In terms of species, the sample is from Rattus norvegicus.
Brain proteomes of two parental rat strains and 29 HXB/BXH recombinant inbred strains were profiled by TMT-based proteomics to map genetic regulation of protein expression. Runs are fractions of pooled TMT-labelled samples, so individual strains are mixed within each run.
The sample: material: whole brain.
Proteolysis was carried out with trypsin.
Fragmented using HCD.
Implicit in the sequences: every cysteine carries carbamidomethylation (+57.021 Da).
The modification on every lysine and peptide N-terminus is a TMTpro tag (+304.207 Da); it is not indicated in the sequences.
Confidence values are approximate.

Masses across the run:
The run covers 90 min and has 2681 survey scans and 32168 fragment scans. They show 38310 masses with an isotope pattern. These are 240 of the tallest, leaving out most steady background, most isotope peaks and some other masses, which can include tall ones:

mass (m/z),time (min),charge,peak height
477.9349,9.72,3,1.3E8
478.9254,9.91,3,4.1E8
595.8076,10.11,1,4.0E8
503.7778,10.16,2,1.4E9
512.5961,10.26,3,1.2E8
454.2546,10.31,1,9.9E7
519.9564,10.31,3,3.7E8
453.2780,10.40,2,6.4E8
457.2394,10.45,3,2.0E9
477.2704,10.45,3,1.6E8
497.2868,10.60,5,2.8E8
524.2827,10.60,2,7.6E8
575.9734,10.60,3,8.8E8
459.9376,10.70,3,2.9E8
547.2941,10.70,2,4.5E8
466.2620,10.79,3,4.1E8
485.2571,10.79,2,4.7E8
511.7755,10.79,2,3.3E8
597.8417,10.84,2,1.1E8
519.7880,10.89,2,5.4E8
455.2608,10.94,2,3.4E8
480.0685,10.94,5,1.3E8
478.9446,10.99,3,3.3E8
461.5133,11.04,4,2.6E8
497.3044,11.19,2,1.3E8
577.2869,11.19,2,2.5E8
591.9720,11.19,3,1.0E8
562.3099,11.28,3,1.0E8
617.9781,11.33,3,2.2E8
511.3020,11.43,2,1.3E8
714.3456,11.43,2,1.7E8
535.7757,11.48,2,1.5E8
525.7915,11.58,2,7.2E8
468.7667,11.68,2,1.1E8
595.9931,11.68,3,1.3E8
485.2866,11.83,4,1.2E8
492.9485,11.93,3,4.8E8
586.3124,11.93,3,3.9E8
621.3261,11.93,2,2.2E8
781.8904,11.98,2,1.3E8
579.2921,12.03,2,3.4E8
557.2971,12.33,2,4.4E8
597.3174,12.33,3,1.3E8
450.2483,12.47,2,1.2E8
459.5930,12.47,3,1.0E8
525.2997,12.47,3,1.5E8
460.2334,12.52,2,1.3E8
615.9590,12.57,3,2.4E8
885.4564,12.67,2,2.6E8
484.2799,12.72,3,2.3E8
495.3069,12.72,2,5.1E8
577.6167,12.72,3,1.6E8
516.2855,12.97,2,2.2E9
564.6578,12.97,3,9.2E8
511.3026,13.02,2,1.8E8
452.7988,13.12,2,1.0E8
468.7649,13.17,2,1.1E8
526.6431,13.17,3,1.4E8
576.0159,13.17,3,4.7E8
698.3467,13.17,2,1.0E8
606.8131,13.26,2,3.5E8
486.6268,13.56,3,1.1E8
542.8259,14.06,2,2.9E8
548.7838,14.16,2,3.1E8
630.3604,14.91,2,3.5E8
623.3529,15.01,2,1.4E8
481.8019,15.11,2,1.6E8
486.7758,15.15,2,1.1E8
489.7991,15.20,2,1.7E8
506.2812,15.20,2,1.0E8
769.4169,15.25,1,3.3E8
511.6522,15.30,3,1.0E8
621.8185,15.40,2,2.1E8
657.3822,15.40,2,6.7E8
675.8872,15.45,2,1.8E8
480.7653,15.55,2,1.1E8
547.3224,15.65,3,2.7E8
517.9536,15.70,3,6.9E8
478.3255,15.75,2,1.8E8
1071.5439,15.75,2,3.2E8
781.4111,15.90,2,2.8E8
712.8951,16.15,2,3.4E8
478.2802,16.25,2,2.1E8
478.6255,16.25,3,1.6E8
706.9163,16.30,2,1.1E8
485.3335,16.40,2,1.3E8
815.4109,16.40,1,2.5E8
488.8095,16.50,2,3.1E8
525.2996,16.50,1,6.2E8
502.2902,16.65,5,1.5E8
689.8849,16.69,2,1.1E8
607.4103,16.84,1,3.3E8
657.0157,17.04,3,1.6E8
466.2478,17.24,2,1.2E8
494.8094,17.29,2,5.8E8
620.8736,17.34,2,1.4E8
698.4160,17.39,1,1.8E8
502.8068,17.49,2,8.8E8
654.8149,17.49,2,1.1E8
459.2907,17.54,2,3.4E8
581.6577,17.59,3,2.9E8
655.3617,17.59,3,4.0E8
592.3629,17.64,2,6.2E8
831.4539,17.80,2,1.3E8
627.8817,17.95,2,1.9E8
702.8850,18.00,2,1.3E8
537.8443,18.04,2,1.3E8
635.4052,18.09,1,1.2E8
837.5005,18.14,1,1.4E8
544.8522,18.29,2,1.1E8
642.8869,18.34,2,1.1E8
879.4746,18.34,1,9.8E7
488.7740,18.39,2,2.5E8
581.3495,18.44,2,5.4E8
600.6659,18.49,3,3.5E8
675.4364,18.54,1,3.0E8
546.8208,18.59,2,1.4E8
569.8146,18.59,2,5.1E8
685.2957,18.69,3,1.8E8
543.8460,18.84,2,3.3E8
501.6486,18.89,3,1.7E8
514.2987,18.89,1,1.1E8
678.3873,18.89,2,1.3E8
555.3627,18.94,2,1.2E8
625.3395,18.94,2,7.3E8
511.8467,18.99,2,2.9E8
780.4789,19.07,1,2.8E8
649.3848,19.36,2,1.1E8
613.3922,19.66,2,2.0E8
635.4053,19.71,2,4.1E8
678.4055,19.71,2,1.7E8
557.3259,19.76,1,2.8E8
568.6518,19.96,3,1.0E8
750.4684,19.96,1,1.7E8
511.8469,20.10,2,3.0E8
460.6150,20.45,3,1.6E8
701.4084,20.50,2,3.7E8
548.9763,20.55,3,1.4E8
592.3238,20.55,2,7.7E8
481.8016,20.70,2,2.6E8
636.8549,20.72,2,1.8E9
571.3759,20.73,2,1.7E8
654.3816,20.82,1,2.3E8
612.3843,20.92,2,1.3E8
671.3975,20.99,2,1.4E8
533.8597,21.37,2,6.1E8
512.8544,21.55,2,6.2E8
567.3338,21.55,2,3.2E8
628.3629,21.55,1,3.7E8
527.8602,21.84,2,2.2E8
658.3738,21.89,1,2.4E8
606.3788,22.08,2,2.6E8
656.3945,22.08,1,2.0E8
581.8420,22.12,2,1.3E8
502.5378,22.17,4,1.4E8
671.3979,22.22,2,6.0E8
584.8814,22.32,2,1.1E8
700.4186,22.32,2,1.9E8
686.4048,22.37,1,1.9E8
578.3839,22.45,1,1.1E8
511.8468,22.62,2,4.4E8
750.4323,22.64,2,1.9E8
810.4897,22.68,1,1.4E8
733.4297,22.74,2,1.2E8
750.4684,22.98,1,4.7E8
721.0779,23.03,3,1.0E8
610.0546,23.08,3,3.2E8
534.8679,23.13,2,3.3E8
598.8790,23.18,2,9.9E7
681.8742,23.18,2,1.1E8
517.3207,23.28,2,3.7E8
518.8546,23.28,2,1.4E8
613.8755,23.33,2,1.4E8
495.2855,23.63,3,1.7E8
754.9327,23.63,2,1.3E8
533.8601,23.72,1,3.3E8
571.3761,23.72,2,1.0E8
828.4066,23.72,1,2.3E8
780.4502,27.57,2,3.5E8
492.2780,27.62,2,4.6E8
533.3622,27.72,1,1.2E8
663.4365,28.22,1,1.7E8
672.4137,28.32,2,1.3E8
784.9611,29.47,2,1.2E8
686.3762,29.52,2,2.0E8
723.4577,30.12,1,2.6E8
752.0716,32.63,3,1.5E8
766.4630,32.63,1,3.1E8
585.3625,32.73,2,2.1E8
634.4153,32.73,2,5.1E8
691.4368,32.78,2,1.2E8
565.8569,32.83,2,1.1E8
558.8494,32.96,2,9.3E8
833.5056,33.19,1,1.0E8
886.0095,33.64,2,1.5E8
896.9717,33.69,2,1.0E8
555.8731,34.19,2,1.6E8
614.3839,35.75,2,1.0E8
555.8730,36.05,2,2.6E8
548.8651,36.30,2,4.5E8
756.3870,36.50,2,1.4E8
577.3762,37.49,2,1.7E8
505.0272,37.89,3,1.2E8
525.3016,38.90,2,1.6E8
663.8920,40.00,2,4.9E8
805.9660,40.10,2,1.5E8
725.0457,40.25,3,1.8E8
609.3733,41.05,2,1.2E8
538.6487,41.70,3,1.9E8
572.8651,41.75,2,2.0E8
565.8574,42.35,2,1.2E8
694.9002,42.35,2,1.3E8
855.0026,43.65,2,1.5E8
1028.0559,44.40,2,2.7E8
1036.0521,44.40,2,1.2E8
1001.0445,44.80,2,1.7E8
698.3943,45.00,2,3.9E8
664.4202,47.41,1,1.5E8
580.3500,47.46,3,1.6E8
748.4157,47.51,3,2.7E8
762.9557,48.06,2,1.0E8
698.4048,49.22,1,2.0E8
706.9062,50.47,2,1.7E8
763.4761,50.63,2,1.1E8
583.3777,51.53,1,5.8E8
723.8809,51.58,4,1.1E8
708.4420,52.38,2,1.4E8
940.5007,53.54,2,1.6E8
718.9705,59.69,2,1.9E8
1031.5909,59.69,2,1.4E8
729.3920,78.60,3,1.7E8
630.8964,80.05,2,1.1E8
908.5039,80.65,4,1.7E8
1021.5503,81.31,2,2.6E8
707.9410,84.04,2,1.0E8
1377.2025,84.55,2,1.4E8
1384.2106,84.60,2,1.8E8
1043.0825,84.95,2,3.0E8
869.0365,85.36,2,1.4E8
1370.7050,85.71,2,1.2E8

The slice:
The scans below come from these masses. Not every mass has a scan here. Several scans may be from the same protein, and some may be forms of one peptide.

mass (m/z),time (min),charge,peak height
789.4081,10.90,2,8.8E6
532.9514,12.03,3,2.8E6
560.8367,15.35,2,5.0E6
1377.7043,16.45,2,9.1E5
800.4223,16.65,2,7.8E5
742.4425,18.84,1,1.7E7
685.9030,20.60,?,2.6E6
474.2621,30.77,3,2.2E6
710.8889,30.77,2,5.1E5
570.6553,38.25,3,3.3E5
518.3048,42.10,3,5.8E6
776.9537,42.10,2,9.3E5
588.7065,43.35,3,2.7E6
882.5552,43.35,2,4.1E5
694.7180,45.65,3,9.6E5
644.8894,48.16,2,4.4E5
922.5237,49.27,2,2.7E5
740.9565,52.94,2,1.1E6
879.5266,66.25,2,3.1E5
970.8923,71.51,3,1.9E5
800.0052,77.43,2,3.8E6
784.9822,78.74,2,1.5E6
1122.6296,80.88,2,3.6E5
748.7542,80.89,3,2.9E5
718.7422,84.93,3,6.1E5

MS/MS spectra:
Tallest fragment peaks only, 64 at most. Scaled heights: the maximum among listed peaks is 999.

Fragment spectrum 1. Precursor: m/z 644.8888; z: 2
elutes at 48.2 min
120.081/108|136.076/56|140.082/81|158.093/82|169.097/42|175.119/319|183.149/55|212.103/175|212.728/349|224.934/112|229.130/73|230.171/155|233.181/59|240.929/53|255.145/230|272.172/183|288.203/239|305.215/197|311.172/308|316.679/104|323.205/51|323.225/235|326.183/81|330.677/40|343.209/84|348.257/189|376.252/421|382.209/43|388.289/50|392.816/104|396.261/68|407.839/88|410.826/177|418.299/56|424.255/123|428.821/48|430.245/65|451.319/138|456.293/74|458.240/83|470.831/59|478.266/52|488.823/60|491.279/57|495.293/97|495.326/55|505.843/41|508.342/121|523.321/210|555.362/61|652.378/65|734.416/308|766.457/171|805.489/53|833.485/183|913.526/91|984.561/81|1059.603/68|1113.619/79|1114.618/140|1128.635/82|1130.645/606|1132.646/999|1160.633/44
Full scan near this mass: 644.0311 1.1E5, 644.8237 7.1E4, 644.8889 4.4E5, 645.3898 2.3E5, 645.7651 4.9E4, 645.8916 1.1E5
Identified fragments: Imm-F at 120.081 | y1-NH3 at 158.093 | y1 at 175.119 | y2-NH3 at 255.145 | y2 at 272.172 | tag ion at 305.215 | internal-PNV at 311.172 | y3-NH3 at 326.183 | y3 at 343.209 | a1 at 348.257 | b1 at 376.252 | internal-PNVI at 424.255 | y4 at 456.293 | internal-FPNV at 458.240 | internal-PNVIA at 495.293 | a2 at 495.326 | b2 at 523.321 | y5 at 555.362 | y6-NH3 at 652.378 | b4 at 734.416 | y7 at 766.457 | a5 at 805.489 | b5 at 833.485 | y8 at 913.526
Best hit: AFPNVIAPR
Certainty: 99%
From: N-acetylglucosamine-6-sulfatase (Gns, Q32KJ5)

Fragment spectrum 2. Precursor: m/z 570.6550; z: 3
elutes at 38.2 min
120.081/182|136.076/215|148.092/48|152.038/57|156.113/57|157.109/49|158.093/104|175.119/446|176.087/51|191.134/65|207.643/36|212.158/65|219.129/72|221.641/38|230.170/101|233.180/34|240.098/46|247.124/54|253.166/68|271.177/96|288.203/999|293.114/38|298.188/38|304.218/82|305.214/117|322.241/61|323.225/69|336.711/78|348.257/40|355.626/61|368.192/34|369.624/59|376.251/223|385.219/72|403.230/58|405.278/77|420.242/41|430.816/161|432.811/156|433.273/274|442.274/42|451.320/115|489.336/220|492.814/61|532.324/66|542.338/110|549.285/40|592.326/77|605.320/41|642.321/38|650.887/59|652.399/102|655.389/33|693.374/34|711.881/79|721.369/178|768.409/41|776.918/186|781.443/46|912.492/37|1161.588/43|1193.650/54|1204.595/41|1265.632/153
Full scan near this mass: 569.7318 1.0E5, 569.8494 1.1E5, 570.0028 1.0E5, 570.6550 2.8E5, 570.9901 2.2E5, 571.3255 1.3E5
Identified fragments: Imm-Y at 136.076 | y1-H2O at 157.109 | y1-NH3 at 158.093 | y1 at 175.119 | y2-NH3 at 271.177 | y2 at 288.203 | internal-YE at 293.114 | tag ion at 305.214 | y5²⁺ at 336.711 | a1 at 348.257 | b1 at 376.251 | y3-H2O at 385.219 | y3 at 403.230 | b2 at 489.336 | b3 at 652.399 | y5-NH3 at 655.389 | b9²⁺ at 711.881 | b4 at 781.443 | y7-NH3 at 912.492 | y9-NH3 at 1204.595
Best hit: ALYEQEIRDLR
Certainty: 99%
From: Neurofilament light polypeptide (Nefl, P19527)

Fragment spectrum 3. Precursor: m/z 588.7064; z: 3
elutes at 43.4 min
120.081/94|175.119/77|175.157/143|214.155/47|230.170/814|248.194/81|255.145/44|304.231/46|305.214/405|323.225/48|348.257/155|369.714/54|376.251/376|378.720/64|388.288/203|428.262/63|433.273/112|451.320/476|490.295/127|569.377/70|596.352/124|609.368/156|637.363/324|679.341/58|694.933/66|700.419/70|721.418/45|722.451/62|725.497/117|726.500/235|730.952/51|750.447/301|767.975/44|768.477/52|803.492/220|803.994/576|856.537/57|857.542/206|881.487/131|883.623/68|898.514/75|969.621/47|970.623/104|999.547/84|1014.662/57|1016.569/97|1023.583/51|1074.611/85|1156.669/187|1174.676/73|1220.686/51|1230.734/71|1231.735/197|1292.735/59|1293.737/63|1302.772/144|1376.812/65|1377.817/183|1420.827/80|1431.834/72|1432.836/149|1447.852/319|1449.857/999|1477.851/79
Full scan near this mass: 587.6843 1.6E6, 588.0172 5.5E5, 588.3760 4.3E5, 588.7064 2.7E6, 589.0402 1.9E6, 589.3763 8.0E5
Identified fragments: Imm-F at 120.081 | tag ion at 305.214 | a1 at 348.257 | b1 at 376.251 | b2 at 433.273 | y1 at 451.320 | b3 at 490.295 | a4 at 609.368 | b4 at 637.363 | y7²⁺ at 694.933 | a5 at 722.451 | b5 at 750.447 | b6 at 881.487 | y2 at 883.623 | y3 at 1014.662
Best hit: AGGFLMKK
Certainty: 99%
From: Phosphoglycerate kinase 1 (Pgk1, P16617)

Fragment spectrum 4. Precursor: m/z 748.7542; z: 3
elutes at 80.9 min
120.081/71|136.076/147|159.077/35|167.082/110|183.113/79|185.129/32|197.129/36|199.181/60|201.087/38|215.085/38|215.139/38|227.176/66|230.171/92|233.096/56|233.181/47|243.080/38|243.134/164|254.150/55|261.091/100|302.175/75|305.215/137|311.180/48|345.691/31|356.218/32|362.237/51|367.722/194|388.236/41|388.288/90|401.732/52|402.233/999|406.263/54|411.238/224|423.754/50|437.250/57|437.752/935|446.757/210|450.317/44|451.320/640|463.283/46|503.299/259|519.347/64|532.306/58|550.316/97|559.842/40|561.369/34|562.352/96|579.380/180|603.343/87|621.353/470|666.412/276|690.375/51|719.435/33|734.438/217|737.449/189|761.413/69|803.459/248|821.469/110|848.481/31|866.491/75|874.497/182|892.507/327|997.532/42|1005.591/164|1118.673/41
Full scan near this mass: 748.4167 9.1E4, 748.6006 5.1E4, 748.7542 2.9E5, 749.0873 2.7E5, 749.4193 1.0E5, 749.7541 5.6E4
Identified fragments: internal-SA at 159.077 | internal-AL at 185.129 | internal-LL-CO at 199.181 | internal-EA at 201.087 | internal-LE-CO at 215.139 | internal-LL at 227.176 | internal-EM-CO at 233.096 | internal-EM-H2O at 243.080 | internal-LE at 243.134 | internal-EM at 261.091 | tag ion at 305.215 | internal-LLE at 356.218 | b1 at 362.237 | y1 at 451.320 | b2 at 463.283 | b3-H2O at 532.306 | b3 at 550.316 | y2-H2O at 561.369 | y2-NH3 at 562.352 | y2 at 579.380 | b4-H2O at 603.343 | b4 at 621.353 | y3 at 666.412 | y4-H2O at 719.435 | b5 at 734.438 | y4 at 737.449 | b6-H2O at 803.459 | b6 at 821.469 | y5-H2O at 848.481 | y5 at 866.491 | b7-H2O at 874.497 | b7 at 892.507 | y6 at 997.532 | b8 at 1005.591 | b9 at 1118.673
Best hit: GTSALSALLEMEASQK
Certainty: 99%
From: GATOR1 complex protein DEPDC5 (Depdc5, A0A8I5YBC5)

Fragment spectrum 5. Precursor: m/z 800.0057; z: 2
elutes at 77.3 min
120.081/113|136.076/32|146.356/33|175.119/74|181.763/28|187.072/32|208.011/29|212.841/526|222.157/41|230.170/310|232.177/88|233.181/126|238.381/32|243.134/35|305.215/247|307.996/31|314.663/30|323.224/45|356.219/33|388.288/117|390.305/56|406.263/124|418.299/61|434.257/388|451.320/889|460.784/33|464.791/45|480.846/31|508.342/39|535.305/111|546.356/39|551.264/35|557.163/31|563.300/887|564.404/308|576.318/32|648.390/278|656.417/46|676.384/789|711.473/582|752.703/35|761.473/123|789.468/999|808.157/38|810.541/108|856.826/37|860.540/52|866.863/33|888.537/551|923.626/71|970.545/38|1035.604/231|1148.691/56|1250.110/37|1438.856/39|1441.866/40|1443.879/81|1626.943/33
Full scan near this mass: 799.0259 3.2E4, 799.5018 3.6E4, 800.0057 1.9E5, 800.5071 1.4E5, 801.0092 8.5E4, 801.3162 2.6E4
Identified fragments: Imm-F at 120.081 | internal-EI at 243.134 | tag ion at 305.215 | internal-EIL at 356.219 | a1 at 406.263 | b1 at 434.257 | y1 at 451.320 | a2 at 535.305 | b2 at 563.300 | y2 at 564.404 | a3 at 648.390 | b3 at 676.384 | y3 at 711.473 | a4 at 761.473 | b4 at 789.468 | y4 at 810.541 | a5 at 860.540 | b5 at 888.537 | y5 at 923.626 | b6 at 1035.604 | b7 at 1148.691
Best hit: EEILVFIK
Certainty: 99%
From: Geranylgeranyl transferase type-2 subunit beta (Rabggtb, Q08603)

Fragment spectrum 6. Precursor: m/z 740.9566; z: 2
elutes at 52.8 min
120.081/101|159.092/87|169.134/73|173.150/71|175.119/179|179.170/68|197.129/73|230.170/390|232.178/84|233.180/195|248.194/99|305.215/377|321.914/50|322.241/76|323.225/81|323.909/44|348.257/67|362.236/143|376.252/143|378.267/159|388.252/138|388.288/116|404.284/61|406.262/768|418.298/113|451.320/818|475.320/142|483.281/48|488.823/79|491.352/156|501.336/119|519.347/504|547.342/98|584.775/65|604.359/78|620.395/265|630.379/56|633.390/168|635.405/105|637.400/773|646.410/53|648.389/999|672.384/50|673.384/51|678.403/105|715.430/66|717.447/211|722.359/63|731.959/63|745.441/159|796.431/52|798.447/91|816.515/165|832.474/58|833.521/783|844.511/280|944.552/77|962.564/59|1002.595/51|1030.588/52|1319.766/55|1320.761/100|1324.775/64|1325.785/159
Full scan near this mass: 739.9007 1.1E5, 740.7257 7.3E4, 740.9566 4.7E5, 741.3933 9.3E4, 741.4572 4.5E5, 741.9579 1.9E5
Identified fragments: Imm-W at 159.092 | internal-PV-CO at 169.134 | internal-PV at 197.129 | tag ion at 305.215 | a1 at 378.267 | b1 at 406.262 | y1 at 451.320 | a2 at 491.352 | b2-H2O at 501.336 | b2 at 519.347 | a3 at 620.395 | b3-H2O at 630.379 | y2 at 637.400 | b3 at 648.389 | a4 at 717.447 | b4 at 745.441 | a5 at 816.515 | y4 at 833.521 | b5 at 844.511 | y5-H2O at 944.552 | y5 at 962.564 | a6 at 1002.595 | b6 at 1030.588
Best hit: TLEPVWK
Certainty: 85%
Other contenders: something else 15%
From: Rab11 family-interacting protein 2 (Rab11fip2, A0A8I6A8W0)

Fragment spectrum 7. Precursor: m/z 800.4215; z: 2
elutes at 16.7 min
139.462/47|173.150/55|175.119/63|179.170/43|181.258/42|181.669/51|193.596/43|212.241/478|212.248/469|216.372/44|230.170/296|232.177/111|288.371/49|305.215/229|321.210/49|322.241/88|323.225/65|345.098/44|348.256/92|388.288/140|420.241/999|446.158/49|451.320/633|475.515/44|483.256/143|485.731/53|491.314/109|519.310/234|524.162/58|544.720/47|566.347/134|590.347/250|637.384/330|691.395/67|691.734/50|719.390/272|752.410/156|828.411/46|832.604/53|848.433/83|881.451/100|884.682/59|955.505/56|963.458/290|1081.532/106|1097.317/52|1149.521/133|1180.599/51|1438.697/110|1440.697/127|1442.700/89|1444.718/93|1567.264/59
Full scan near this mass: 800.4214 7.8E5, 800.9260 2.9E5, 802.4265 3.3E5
Identified fragments: tag ion at 305.215 | b1 at 420.241 | y1 at 451.320 | a2 at 491.314 | b2 at 519.310 | y2 at 566.347 | b3 at 590.347 | y3 at 637.384 | a4 at 691.395 | b4 at 719.390 | y4 at 752.410 | b5 at 848.433 | y5 at 881.451 | b6 at 963.458 | y7 at 1081.532 | b8 at 1149.521 | y8 at 1180.599
Best hit: DVAEEDADK
Certainty: 99%
From: Ral GTPase-activating protein subunit alpha-2 (Ralgapa2, P86411)

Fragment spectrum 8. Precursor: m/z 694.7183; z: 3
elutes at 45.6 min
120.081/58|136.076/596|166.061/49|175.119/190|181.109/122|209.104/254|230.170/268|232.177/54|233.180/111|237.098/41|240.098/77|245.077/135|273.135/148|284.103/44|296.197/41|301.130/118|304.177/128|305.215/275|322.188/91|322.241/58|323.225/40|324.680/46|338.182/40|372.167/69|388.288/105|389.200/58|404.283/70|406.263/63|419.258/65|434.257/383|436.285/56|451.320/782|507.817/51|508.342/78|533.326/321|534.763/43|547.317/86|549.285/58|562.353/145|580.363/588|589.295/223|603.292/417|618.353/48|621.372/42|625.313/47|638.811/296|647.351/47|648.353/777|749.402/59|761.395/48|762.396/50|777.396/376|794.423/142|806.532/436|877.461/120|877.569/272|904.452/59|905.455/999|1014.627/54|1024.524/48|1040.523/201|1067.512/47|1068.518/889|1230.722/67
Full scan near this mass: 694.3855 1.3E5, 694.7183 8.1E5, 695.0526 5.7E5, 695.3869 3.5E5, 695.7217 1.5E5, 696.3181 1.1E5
Identified fragments: Imm-Y at 136.076 | internal-HA-CO at 181.109 | internal-HA at 209.104 | internal-DE at 245.077 | internal-YH-CO at 273.135 | internal-YH at 301.130 | tag ion at 305.215 | internal-HAL at 322.188 | internal-YHA at 372.167 | a1 at 406.263 | b1 at 434.257 | y1 at 451.320 | y6²⁺ at 507.817 | b2 at 533.326 | y2-H2O at 562.353 | y2 at 580.363 | b7²⁺ at 603.292 | b8²⁺ at 638.811 | b3 at 648.353 | a4 at 749.402 | b4 at 777.396 | y4 at 806.532 | a5 at 877.461 | y5 at 877.569 | b5 at 905.455 | y6 at 1014.627 | a6 at 1040.523 | b6 at 1068.518
Best hit: EVDEQYHALLEK
Certainty: 99%
From: Similar to paraneoplastic antigen (Predicted) (Cdr2l, A6HKM0)

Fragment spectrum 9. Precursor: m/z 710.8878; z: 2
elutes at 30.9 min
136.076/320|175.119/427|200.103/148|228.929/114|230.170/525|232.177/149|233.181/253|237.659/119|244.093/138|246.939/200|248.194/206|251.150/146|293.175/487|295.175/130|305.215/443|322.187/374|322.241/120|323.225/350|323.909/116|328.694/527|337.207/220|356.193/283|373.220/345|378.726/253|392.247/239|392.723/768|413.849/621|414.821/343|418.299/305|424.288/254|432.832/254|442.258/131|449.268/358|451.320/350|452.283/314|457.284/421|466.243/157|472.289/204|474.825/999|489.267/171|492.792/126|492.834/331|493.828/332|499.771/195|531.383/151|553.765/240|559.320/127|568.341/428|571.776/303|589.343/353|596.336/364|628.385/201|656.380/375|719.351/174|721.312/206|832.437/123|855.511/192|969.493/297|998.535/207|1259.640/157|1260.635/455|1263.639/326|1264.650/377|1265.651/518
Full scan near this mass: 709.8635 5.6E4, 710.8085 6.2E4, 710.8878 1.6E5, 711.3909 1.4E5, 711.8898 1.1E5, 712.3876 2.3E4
Identified fragments: y1 at 175.119 | tag ion at 305.215 | y3-NH3 at 356.193 | y3 at 373.220 | a1 at 424.288 | b1 at 452.283 | b5-H2O²⁺ at 466.243 | y4 at 472.289 | y5 at 559.320 | b2 at 589.343 | y6 at 719.351 | y7 at 832.437 | y8 at 969.493
Best hit: FHLCSVPTR
Certainty: 99%
From: AP-2 complex subunit alpha-2 (Ap2a2, P18484)

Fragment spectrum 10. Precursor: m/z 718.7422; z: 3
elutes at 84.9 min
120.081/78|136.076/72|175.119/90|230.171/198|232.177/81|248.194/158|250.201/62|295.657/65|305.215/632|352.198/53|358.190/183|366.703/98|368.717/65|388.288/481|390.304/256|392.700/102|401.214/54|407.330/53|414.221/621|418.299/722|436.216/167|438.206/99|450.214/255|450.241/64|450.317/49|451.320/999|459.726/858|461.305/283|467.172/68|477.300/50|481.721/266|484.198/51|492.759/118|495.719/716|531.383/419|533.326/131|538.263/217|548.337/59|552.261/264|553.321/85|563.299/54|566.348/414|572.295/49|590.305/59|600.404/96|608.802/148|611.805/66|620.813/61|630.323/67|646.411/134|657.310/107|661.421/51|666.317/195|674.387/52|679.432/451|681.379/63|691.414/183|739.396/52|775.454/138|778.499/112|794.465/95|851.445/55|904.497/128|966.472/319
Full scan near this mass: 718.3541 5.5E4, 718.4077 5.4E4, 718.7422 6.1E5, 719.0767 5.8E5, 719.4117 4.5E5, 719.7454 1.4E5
Identified fragments: y1 at 175.119 | tag ion at 305.215 | a1 at 390.304 | b1 at 418.299 | b2 at 533.326 | y4 at 553.321 | b3 at 646.411 | y5 at 681.379 | b4 at 775.454 | y6 at 794.465 | b5 at 904.497
Best hit: LDLEELTEILQHQIR
Certainty: 90%
From: Arylamine N-acetyltransferase 2 (Nat2, P50298)

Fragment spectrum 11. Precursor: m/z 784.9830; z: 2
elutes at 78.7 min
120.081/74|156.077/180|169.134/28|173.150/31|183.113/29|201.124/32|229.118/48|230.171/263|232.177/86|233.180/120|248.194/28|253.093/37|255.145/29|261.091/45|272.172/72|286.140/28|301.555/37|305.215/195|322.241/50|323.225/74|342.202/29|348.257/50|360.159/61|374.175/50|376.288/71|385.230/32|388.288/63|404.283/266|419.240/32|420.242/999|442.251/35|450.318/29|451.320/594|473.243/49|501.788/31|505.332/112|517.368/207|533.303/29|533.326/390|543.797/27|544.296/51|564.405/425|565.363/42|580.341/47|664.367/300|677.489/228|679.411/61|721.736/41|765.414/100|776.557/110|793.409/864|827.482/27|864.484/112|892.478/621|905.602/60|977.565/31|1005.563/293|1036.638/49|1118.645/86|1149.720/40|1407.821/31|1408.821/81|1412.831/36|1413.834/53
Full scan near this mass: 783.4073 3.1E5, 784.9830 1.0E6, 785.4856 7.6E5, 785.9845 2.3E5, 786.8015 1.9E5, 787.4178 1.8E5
Identified fragments: internal-EV-CO at 201.124 | internal-EV at 229.118 | internal-ME at 261.091 | tag ion at 305.215 | internal-EVI at 342.202 | internal-MEV at 360.159 | internal-IME at 374.175 | b1 at 420.242 | y1 at 451.320 | internal-IMEV at 473.243 | a2 at 505.332 | b2 at 533.326 | y2 at 564.405 | b3 at 664.367 | y3 at 677.489 | a4 at 765.414 | y4 at 776.557 | b4 at 793.409 | a5 at 864.484 | b5 at 892.478 | y5 at 905.602 | a6 at 977.565 | b6 at 1005.563 | y6 at 1036.638 | b7 at 1118.645 | y7 at 1149.720
Best hit: DIMEVILK
Certainty: 99%
From: L-2-hydroxyglutarate dehydrogenase, mitochondrial (L2hgdh, D3ZVS2)

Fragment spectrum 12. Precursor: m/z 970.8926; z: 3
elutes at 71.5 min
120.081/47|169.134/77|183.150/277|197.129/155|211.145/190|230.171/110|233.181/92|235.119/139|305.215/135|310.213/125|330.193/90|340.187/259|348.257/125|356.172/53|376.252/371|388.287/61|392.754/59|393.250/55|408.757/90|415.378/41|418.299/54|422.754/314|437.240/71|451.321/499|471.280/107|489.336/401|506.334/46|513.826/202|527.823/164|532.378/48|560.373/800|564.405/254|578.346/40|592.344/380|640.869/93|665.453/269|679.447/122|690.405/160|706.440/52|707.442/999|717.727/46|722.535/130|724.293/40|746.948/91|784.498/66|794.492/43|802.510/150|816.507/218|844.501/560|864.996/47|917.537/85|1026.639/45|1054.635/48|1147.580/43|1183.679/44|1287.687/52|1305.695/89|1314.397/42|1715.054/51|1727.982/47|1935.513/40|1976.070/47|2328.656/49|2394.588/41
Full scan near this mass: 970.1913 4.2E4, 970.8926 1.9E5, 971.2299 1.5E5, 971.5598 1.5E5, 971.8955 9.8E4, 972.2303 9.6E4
Identified fragments: Imm-F at 120.081 | internal-PV-CO at 169.134 | internal-PI-CO at 183.150 | internal-PV at 197.129 | internal-PI at 211.145 | internal-HP at 235.119 | tag ion at 305.215 | internal-PVL at 310.213 | internal-PIE at 340.187 | a1 at 348.257 | internal-AFH at 356.172 | b1 at 376.252 | y4-H2O²⁺ at 392.754 | y4-NH3²⁺ at 393.250 | b5²⁺ at 422.754 | internal-PIEP at 437.240 | y1 at 451.321 | b6²⁺ at 471.280 | b2 at 489.336 | b7²⁺ at 527.823 | a3 at 532.378 | b3 at 560.373 | y2 at 564.405 | b8²⁺ at 592.344 | b9²⁺ at 640.869 | y3 at 665.453 | a4 at 679.447 | b10²⁺ at 690.405 | b4 at 707.442 | b11²⁺ at 746.948 | y4-H2O at 784.498 | y4 at 802.510 | a5 at 816.507 | b5 at 844.501 | y5 at 917.537 | a7 at 1026.639 | b7 at 1054.635 | b8 at 1183.679 | y9-H2O at 1287.687 | y9 at 1305.695 | y13 at 1727.982
Best hit: ALAFHPIEPVLITASEDHTLK
Certainty: 99%
From: Striatin (Strn, P70483)

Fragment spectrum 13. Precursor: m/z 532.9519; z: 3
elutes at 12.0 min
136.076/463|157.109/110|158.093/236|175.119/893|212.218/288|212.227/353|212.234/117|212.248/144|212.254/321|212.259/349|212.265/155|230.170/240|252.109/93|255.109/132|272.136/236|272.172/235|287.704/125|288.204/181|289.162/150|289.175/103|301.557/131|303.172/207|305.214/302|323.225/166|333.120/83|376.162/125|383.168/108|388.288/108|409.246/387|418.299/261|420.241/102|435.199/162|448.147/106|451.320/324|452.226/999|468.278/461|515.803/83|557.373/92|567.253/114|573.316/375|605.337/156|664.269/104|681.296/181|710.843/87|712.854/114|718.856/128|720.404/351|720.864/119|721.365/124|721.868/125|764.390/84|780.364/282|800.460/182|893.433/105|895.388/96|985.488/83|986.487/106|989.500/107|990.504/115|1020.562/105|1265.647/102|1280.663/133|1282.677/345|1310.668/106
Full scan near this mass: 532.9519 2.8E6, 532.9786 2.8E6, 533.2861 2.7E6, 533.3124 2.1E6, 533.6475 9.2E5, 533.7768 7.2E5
Identified fragments: Imm-Y at 136.076 | y1-H2O at 157.109 | y1-NH3 at 158.093 | y1 at 175.119 | y2-NH3 at 272.136 | b2²⁺ at 287.704 | y2 at 289.162 | tag ion at 305.214 | b4²⁺ at 409.246 | b1 at 418.299 | y3-NH3 at 435.199 | y3 at 452.226 | b6²⁺ at 515.803 | b2-NH3 at 557.373 | y4 at 567.253 | b7²⁺ at 573.316 | y5-NH3 at 664.269 | y5 at 681.296 | y6 at 780.364 | b4-NH3 at 800.460 | y7 at 895.388
Best hit: LRQDVNDYNR
Certainty: 99%
From: E3 ubiquitin-protein ligase RNF170 (Rnf170, A6IVZ0)

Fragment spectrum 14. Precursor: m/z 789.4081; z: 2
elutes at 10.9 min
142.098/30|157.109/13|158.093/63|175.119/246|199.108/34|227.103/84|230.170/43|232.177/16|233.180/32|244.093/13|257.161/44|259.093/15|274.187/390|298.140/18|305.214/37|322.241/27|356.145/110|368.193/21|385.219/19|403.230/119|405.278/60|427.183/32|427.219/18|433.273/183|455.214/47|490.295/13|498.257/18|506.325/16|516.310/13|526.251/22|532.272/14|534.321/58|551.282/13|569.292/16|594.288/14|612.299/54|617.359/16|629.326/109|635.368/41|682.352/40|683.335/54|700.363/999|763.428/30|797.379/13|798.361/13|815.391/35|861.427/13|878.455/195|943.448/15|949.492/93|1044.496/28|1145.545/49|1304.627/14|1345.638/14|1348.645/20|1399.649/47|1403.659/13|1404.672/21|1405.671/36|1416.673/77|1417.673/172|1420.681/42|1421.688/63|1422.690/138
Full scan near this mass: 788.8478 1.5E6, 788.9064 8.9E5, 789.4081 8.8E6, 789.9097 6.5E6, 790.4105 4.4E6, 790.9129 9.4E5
Identified fragments: y1-H2O at 157.109 | y1-NH3 at 158.093 | y1 at 175.119 | internal-PE-CO at 199.108 | internal-PE at 227.103 | internal-QD at 244.093 | y2-NH3 at 257.161 | internal-EE at 259.093 | y2 at 274.187 | internal-APE at 298.140 | tag ion at 305.214 | internal-PEE at 356.145 | y3-H2O at 385.219 | y3 at 403.230 | a1 at 405.278 | internal-APEE at 427.183 | b1 at 433.273 | internal-PEEV at 455.214 | a2 at 506.325 | b2-H2O at 516.310 | y4 at 532.272 | b2 at 534.321 | y5-NH3 at 612.299 | b3-H2O at 617.359 | y5 at 629.326 | b3 at 635.368 | y6-H2O at 682.352 | y6-NH3 at 683.335 | y6 at 700.363 | b4 at 763.428 | y7-H2O at 797.379 | y7-NH3 at 798.361 | y7 at 815.391 | b5-NH3 at 861.427 | b5 at 878.455 | y8 at 943.448 | b6 at 949.492 | y9 at 1044.496 | y10 at 1145.545 | b9 at 1304.627
Best hit: QTTQDAPEEVR
Certainty: 99%
From: Spliceosome-associated protein CWC15 homolog (Cwc15, Q5BJP2)

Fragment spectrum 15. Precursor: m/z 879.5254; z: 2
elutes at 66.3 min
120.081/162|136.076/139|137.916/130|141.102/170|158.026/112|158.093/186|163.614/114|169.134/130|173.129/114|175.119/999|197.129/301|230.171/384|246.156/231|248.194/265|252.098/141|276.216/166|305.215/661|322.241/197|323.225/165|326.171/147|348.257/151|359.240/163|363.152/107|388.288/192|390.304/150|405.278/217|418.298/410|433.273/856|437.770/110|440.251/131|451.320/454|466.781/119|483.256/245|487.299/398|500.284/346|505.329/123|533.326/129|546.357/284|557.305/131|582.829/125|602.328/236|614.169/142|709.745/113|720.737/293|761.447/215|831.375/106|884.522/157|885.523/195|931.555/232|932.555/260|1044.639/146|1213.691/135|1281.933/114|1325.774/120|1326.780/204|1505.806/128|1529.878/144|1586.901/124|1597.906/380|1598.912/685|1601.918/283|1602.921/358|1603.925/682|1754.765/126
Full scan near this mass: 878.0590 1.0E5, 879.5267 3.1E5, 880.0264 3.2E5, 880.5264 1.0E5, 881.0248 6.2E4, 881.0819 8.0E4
Identified fragments: y1-NH3 at 158.093 | y1 at 175.119 | tag ion at 305.215 | internal-PVE at 326.171 | a1 at 405.278 | b1 at 433.273 | y4-NH3 at 483.256 | y4 at 500.284 | b2 at 546.357 | b4 at 761.447 | y8 at 884.522 | b6 at 931.555 | b6 M+1 at 932.555 | b7 at 1044.639 | y12 at 1325.774
Best hit: QLSQLGLLTPVER
Certainty: 99%
From: DENN domain containing 4C (Dennd4c, A0ABK0L1E9)

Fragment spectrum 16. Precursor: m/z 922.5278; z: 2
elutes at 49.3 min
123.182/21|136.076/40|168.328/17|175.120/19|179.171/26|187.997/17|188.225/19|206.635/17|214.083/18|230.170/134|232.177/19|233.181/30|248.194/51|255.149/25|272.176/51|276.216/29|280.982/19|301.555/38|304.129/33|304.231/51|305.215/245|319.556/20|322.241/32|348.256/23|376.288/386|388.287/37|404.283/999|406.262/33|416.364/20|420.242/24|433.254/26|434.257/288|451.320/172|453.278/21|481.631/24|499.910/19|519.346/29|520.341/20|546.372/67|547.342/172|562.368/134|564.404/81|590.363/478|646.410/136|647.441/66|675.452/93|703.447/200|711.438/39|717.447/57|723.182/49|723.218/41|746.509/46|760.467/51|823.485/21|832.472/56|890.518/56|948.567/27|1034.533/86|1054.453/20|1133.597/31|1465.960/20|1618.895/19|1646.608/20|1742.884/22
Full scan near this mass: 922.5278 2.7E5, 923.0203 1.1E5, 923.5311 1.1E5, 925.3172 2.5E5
Identified fragments: tag ion at 305.215 | a1 at 406.262 | b1 at 434.257 | y1 at 451.320 | a2 at 519.346 | b2 at 547.342 | y2 at 564.404 | b3 at 646.410 | y3-CH4SO at 647.441 | y3 at 711.438 | b4 at 717.447 | y4-CH4SO at 746.509 | b5 at 832.472 | parent-CH4SO²⁺ at 890.518 | y6-CH4SO at 948.567 | b7 at 1034.533 | b8 at 1133.597
Best hit: EIVADSDVM[Oxidation]LK
Certainty: 90%
From: 5'-nucleotidase (Nt5c3a, A6K120)

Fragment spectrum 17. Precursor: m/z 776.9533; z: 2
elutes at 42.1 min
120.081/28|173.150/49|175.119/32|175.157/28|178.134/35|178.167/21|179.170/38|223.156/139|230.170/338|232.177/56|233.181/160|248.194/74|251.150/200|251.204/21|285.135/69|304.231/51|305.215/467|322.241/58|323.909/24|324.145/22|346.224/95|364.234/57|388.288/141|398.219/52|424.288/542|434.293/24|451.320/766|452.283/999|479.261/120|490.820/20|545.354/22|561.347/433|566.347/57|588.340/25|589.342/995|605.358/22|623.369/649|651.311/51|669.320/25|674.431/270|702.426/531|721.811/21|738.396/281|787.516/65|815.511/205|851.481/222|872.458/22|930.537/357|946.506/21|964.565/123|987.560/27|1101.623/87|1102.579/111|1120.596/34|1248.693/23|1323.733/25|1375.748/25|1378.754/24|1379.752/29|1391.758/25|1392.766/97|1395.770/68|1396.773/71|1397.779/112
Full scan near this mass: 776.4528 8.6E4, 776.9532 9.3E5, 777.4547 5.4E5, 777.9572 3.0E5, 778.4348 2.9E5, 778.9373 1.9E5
Identified fragments: Imm-F at 120.081 | internal-HL-CO at 223.156 | internal-HL at 251.150 | tag ion at 305.215 | internal-HLI at 364.234 | a1 at 424.288 | y1-NH3 at 434.293 | y1 at 451.320 | b1 at 452.283 | internal-HLID at 479.261 | a2 at 561.347 | y2 at 566.347 | b2 at 589.342 | y3-H2O at 605.358 | y3 at 623.369 | a3 at 674.431 | b3 at 702.426 | y4 at 738.396 | a4 at 787.516 | b4 at 815.511 | y5 at 851.481 | b5 at 930.537 | y6 at 964.565 | b6 at 987.560 | y7 at 1101.623 | b7 at 1102.579
Best hit: FHLIDGDK
Certainty: 99%
From: Phosphoacetylglucosamine mutase (Pgm3, A6I1U8)

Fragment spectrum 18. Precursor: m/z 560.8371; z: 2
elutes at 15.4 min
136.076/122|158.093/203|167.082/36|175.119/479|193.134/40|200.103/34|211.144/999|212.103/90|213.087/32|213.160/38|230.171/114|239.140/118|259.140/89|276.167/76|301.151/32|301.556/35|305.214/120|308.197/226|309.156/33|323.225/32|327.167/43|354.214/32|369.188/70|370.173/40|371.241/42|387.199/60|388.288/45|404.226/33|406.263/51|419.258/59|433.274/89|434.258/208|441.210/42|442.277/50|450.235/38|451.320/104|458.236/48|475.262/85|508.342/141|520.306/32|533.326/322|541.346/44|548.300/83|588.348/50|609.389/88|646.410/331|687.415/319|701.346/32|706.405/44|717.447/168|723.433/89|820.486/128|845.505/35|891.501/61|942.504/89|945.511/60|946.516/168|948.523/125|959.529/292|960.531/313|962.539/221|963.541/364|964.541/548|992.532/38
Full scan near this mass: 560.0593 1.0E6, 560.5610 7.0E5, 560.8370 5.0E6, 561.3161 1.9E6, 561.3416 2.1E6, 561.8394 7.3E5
Identified fragments: y1-NH3 at 158.093 | y1 at 175.119 | y2-NH3 at 259.140 | y2 at 276.167 | internal-AQT at 301.151 | tag ion at 305.214 | y3-NH3 at 387.199 | y3 at 404.226 | a1 at 406.263 | b1 at 434.258 | y4-NH3 at 458.236 | y4 at 475.262 | b2 at 533.326 | y5 at 588.348 | b3 at 646.410 | y6 at 687.415 | b4 at 717.447 | b5 at 845.505
Best hit: EVLAQTR
Certainty: 99%
From: Transmembrane prolyl 4-hydroxylase (P4htm, A6I372)

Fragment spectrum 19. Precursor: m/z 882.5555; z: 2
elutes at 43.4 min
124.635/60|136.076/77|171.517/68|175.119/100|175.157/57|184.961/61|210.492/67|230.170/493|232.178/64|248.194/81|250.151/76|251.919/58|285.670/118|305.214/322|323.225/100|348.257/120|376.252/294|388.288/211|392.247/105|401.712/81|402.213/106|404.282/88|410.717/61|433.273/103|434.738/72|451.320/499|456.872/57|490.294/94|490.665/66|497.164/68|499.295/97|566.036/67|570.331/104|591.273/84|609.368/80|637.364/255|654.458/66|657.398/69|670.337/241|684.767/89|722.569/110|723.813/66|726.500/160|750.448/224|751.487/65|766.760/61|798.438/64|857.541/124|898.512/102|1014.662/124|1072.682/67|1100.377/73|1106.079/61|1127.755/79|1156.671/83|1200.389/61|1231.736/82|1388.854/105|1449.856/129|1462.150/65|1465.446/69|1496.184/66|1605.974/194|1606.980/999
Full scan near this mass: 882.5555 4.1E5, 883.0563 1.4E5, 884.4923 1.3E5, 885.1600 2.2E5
Same neutral mass as scan 3, at another charge and at about the same time. The peaks in common include scan 3's b1, b2, b3, b4, b5, y1 and y3.
Identified fragments: tag ion at 305.214 | a1 at 348.257 | b1 at 376.252 | b2 at 433.273 | y1 at 451.320 | b3 at 490.294 | a4 at 609.368 | b4 at 637.364 | b7²⁺ at 657.398 | b5 at 750.448 | y3 at 1014.662 | y4 at 1127.755 | y7 at 1388.854
Best hit: AGGFLMKK
Certainty: 95%
From: Phosphoglycerate kinase 1 (Pgk1, P16617)

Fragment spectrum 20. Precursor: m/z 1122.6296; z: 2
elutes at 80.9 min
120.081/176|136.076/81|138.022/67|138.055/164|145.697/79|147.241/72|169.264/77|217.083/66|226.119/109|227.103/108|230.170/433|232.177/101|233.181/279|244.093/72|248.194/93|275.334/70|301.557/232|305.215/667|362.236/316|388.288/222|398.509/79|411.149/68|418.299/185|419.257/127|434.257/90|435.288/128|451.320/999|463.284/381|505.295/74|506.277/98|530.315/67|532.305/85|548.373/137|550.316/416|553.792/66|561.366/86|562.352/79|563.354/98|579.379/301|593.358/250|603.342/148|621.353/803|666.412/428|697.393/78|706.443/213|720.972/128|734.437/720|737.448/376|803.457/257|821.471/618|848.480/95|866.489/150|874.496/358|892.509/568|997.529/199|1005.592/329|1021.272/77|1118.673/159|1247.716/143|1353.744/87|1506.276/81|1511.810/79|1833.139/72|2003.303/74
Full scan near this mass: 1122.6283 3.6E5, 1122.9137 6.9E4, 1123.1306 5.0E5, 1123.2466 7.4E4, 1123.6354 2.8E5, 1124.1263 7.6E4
Same neutral mass as scan 4, in a different charge state and at about the same time. Shared peaks include that scan's b8, b9, y1, y2, y3, y4, y5 and y6.
Identified fragments: tag ion at 305.215 | b1 at 362.236 | a2 at 435.288 | y1 at 451.320 | b2 at 463.284 | b3-H2O at 532.305 | b3 at 550.316 | y2-H2O at 561.366 | y2-NH3 at 562.352 | y2 at 579.379 | a4 at 593.358 | b4-H2O at 603.342 | b4 at 621.353 | y3 at 666.412 | a5 at 706.443 | b5 at 734.437 | y4 at 737.448 | b6-H2O at 803.457 | b6 at 821.471 | y5-H2O at 848.480 | y5 at 866.489 | b7-H2O at 874.496 | b7 at 892.509 | y6 at 997.529 | b8 at 1005.592 | b9 at 1118.673 | b10 at 1247.716
Best hit: GTSALSALLEMEASQK
Certainty: 99%
From: GATOR1 complex protein DEPDC5 (Depdc5, A0A8I5YBC5)

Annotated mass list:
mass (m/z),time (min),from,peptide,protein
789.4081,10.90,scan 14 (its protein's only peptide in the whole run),QTTQDAPEEVR,Cwc15 (rests on one peptide)
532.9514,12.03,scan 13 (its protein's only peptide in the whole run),LRQDVNDYNR,Rnf170 (rests on one peptide)
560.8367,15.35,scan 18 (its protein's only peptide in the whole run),EVLAQTR,P4htm (rests on one peptide)
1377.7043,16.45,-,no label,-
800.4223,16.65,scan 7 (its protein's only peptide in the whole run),DVAEEDADK,Ralgapa2 (rests on one peptide)
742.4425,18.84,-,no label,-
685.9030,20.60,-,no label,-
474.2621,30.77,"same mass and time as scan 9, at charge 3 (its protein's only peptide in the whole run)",FHLCSVPTR,Ap2a2 (rests on one peptide)
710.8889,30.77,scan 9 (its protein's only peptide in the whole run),FHLCSVPTR,Ap2a2 (rests on one peptide)
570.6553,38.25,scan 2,ALYEQEIRDLR,Nefl
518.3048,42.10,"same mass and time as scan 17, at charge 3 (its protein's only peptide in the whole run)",FHLIDGDK,Pgm3 (rests on one peptide)
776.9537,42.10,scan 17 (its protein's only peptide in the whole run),FHLIDGDK,Pgm3 (rests on one peptide)
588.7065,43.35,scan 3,AGGFLMKK,Pgk1
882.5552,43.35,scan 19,AGGFLMKK,Pgk1
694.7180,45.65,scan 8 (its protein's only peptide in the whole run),EVDEQYHALLEK,Cdr2l (rests on one peptide)
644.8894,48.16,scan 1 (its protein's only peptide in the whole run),AFPNVIAPR,Gns (rests on one peptide)
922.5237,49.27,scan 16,EIVADSDVM[Oxidation]LK,Nt5c3a
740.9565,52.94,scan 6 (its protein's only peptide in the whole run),TLEPVWK,Rab11fip2 (rests on one peptide)
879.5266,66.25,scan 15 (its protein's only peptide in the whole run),QLSQLGLLTPVER,Dennd4c (rests on one peptide)
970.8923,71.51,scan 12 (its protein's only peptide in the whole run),ALAFHPIEPVLITASEDHTLK,Strn (rests on one peptide)
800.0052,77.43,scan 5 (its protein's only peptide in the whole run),EEILVFIK,Rabggtb (rests on one peptide)
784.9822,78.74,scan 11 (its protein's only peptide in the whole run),DIMEVILK,L2hgdh (rests on one peptide)
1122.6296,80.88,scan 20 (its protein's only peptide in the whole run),GTSALSALLEMEASQK,Depdc5 (rests on one peptide)
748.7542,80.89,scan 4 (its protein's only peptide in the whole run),GTSALSALLEMEASQK,Depdc5 (rests on one peptide)
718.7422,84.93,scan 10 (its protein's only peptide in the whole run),LDLEELTEILQHQIR,Nat2 (rests on one peptide)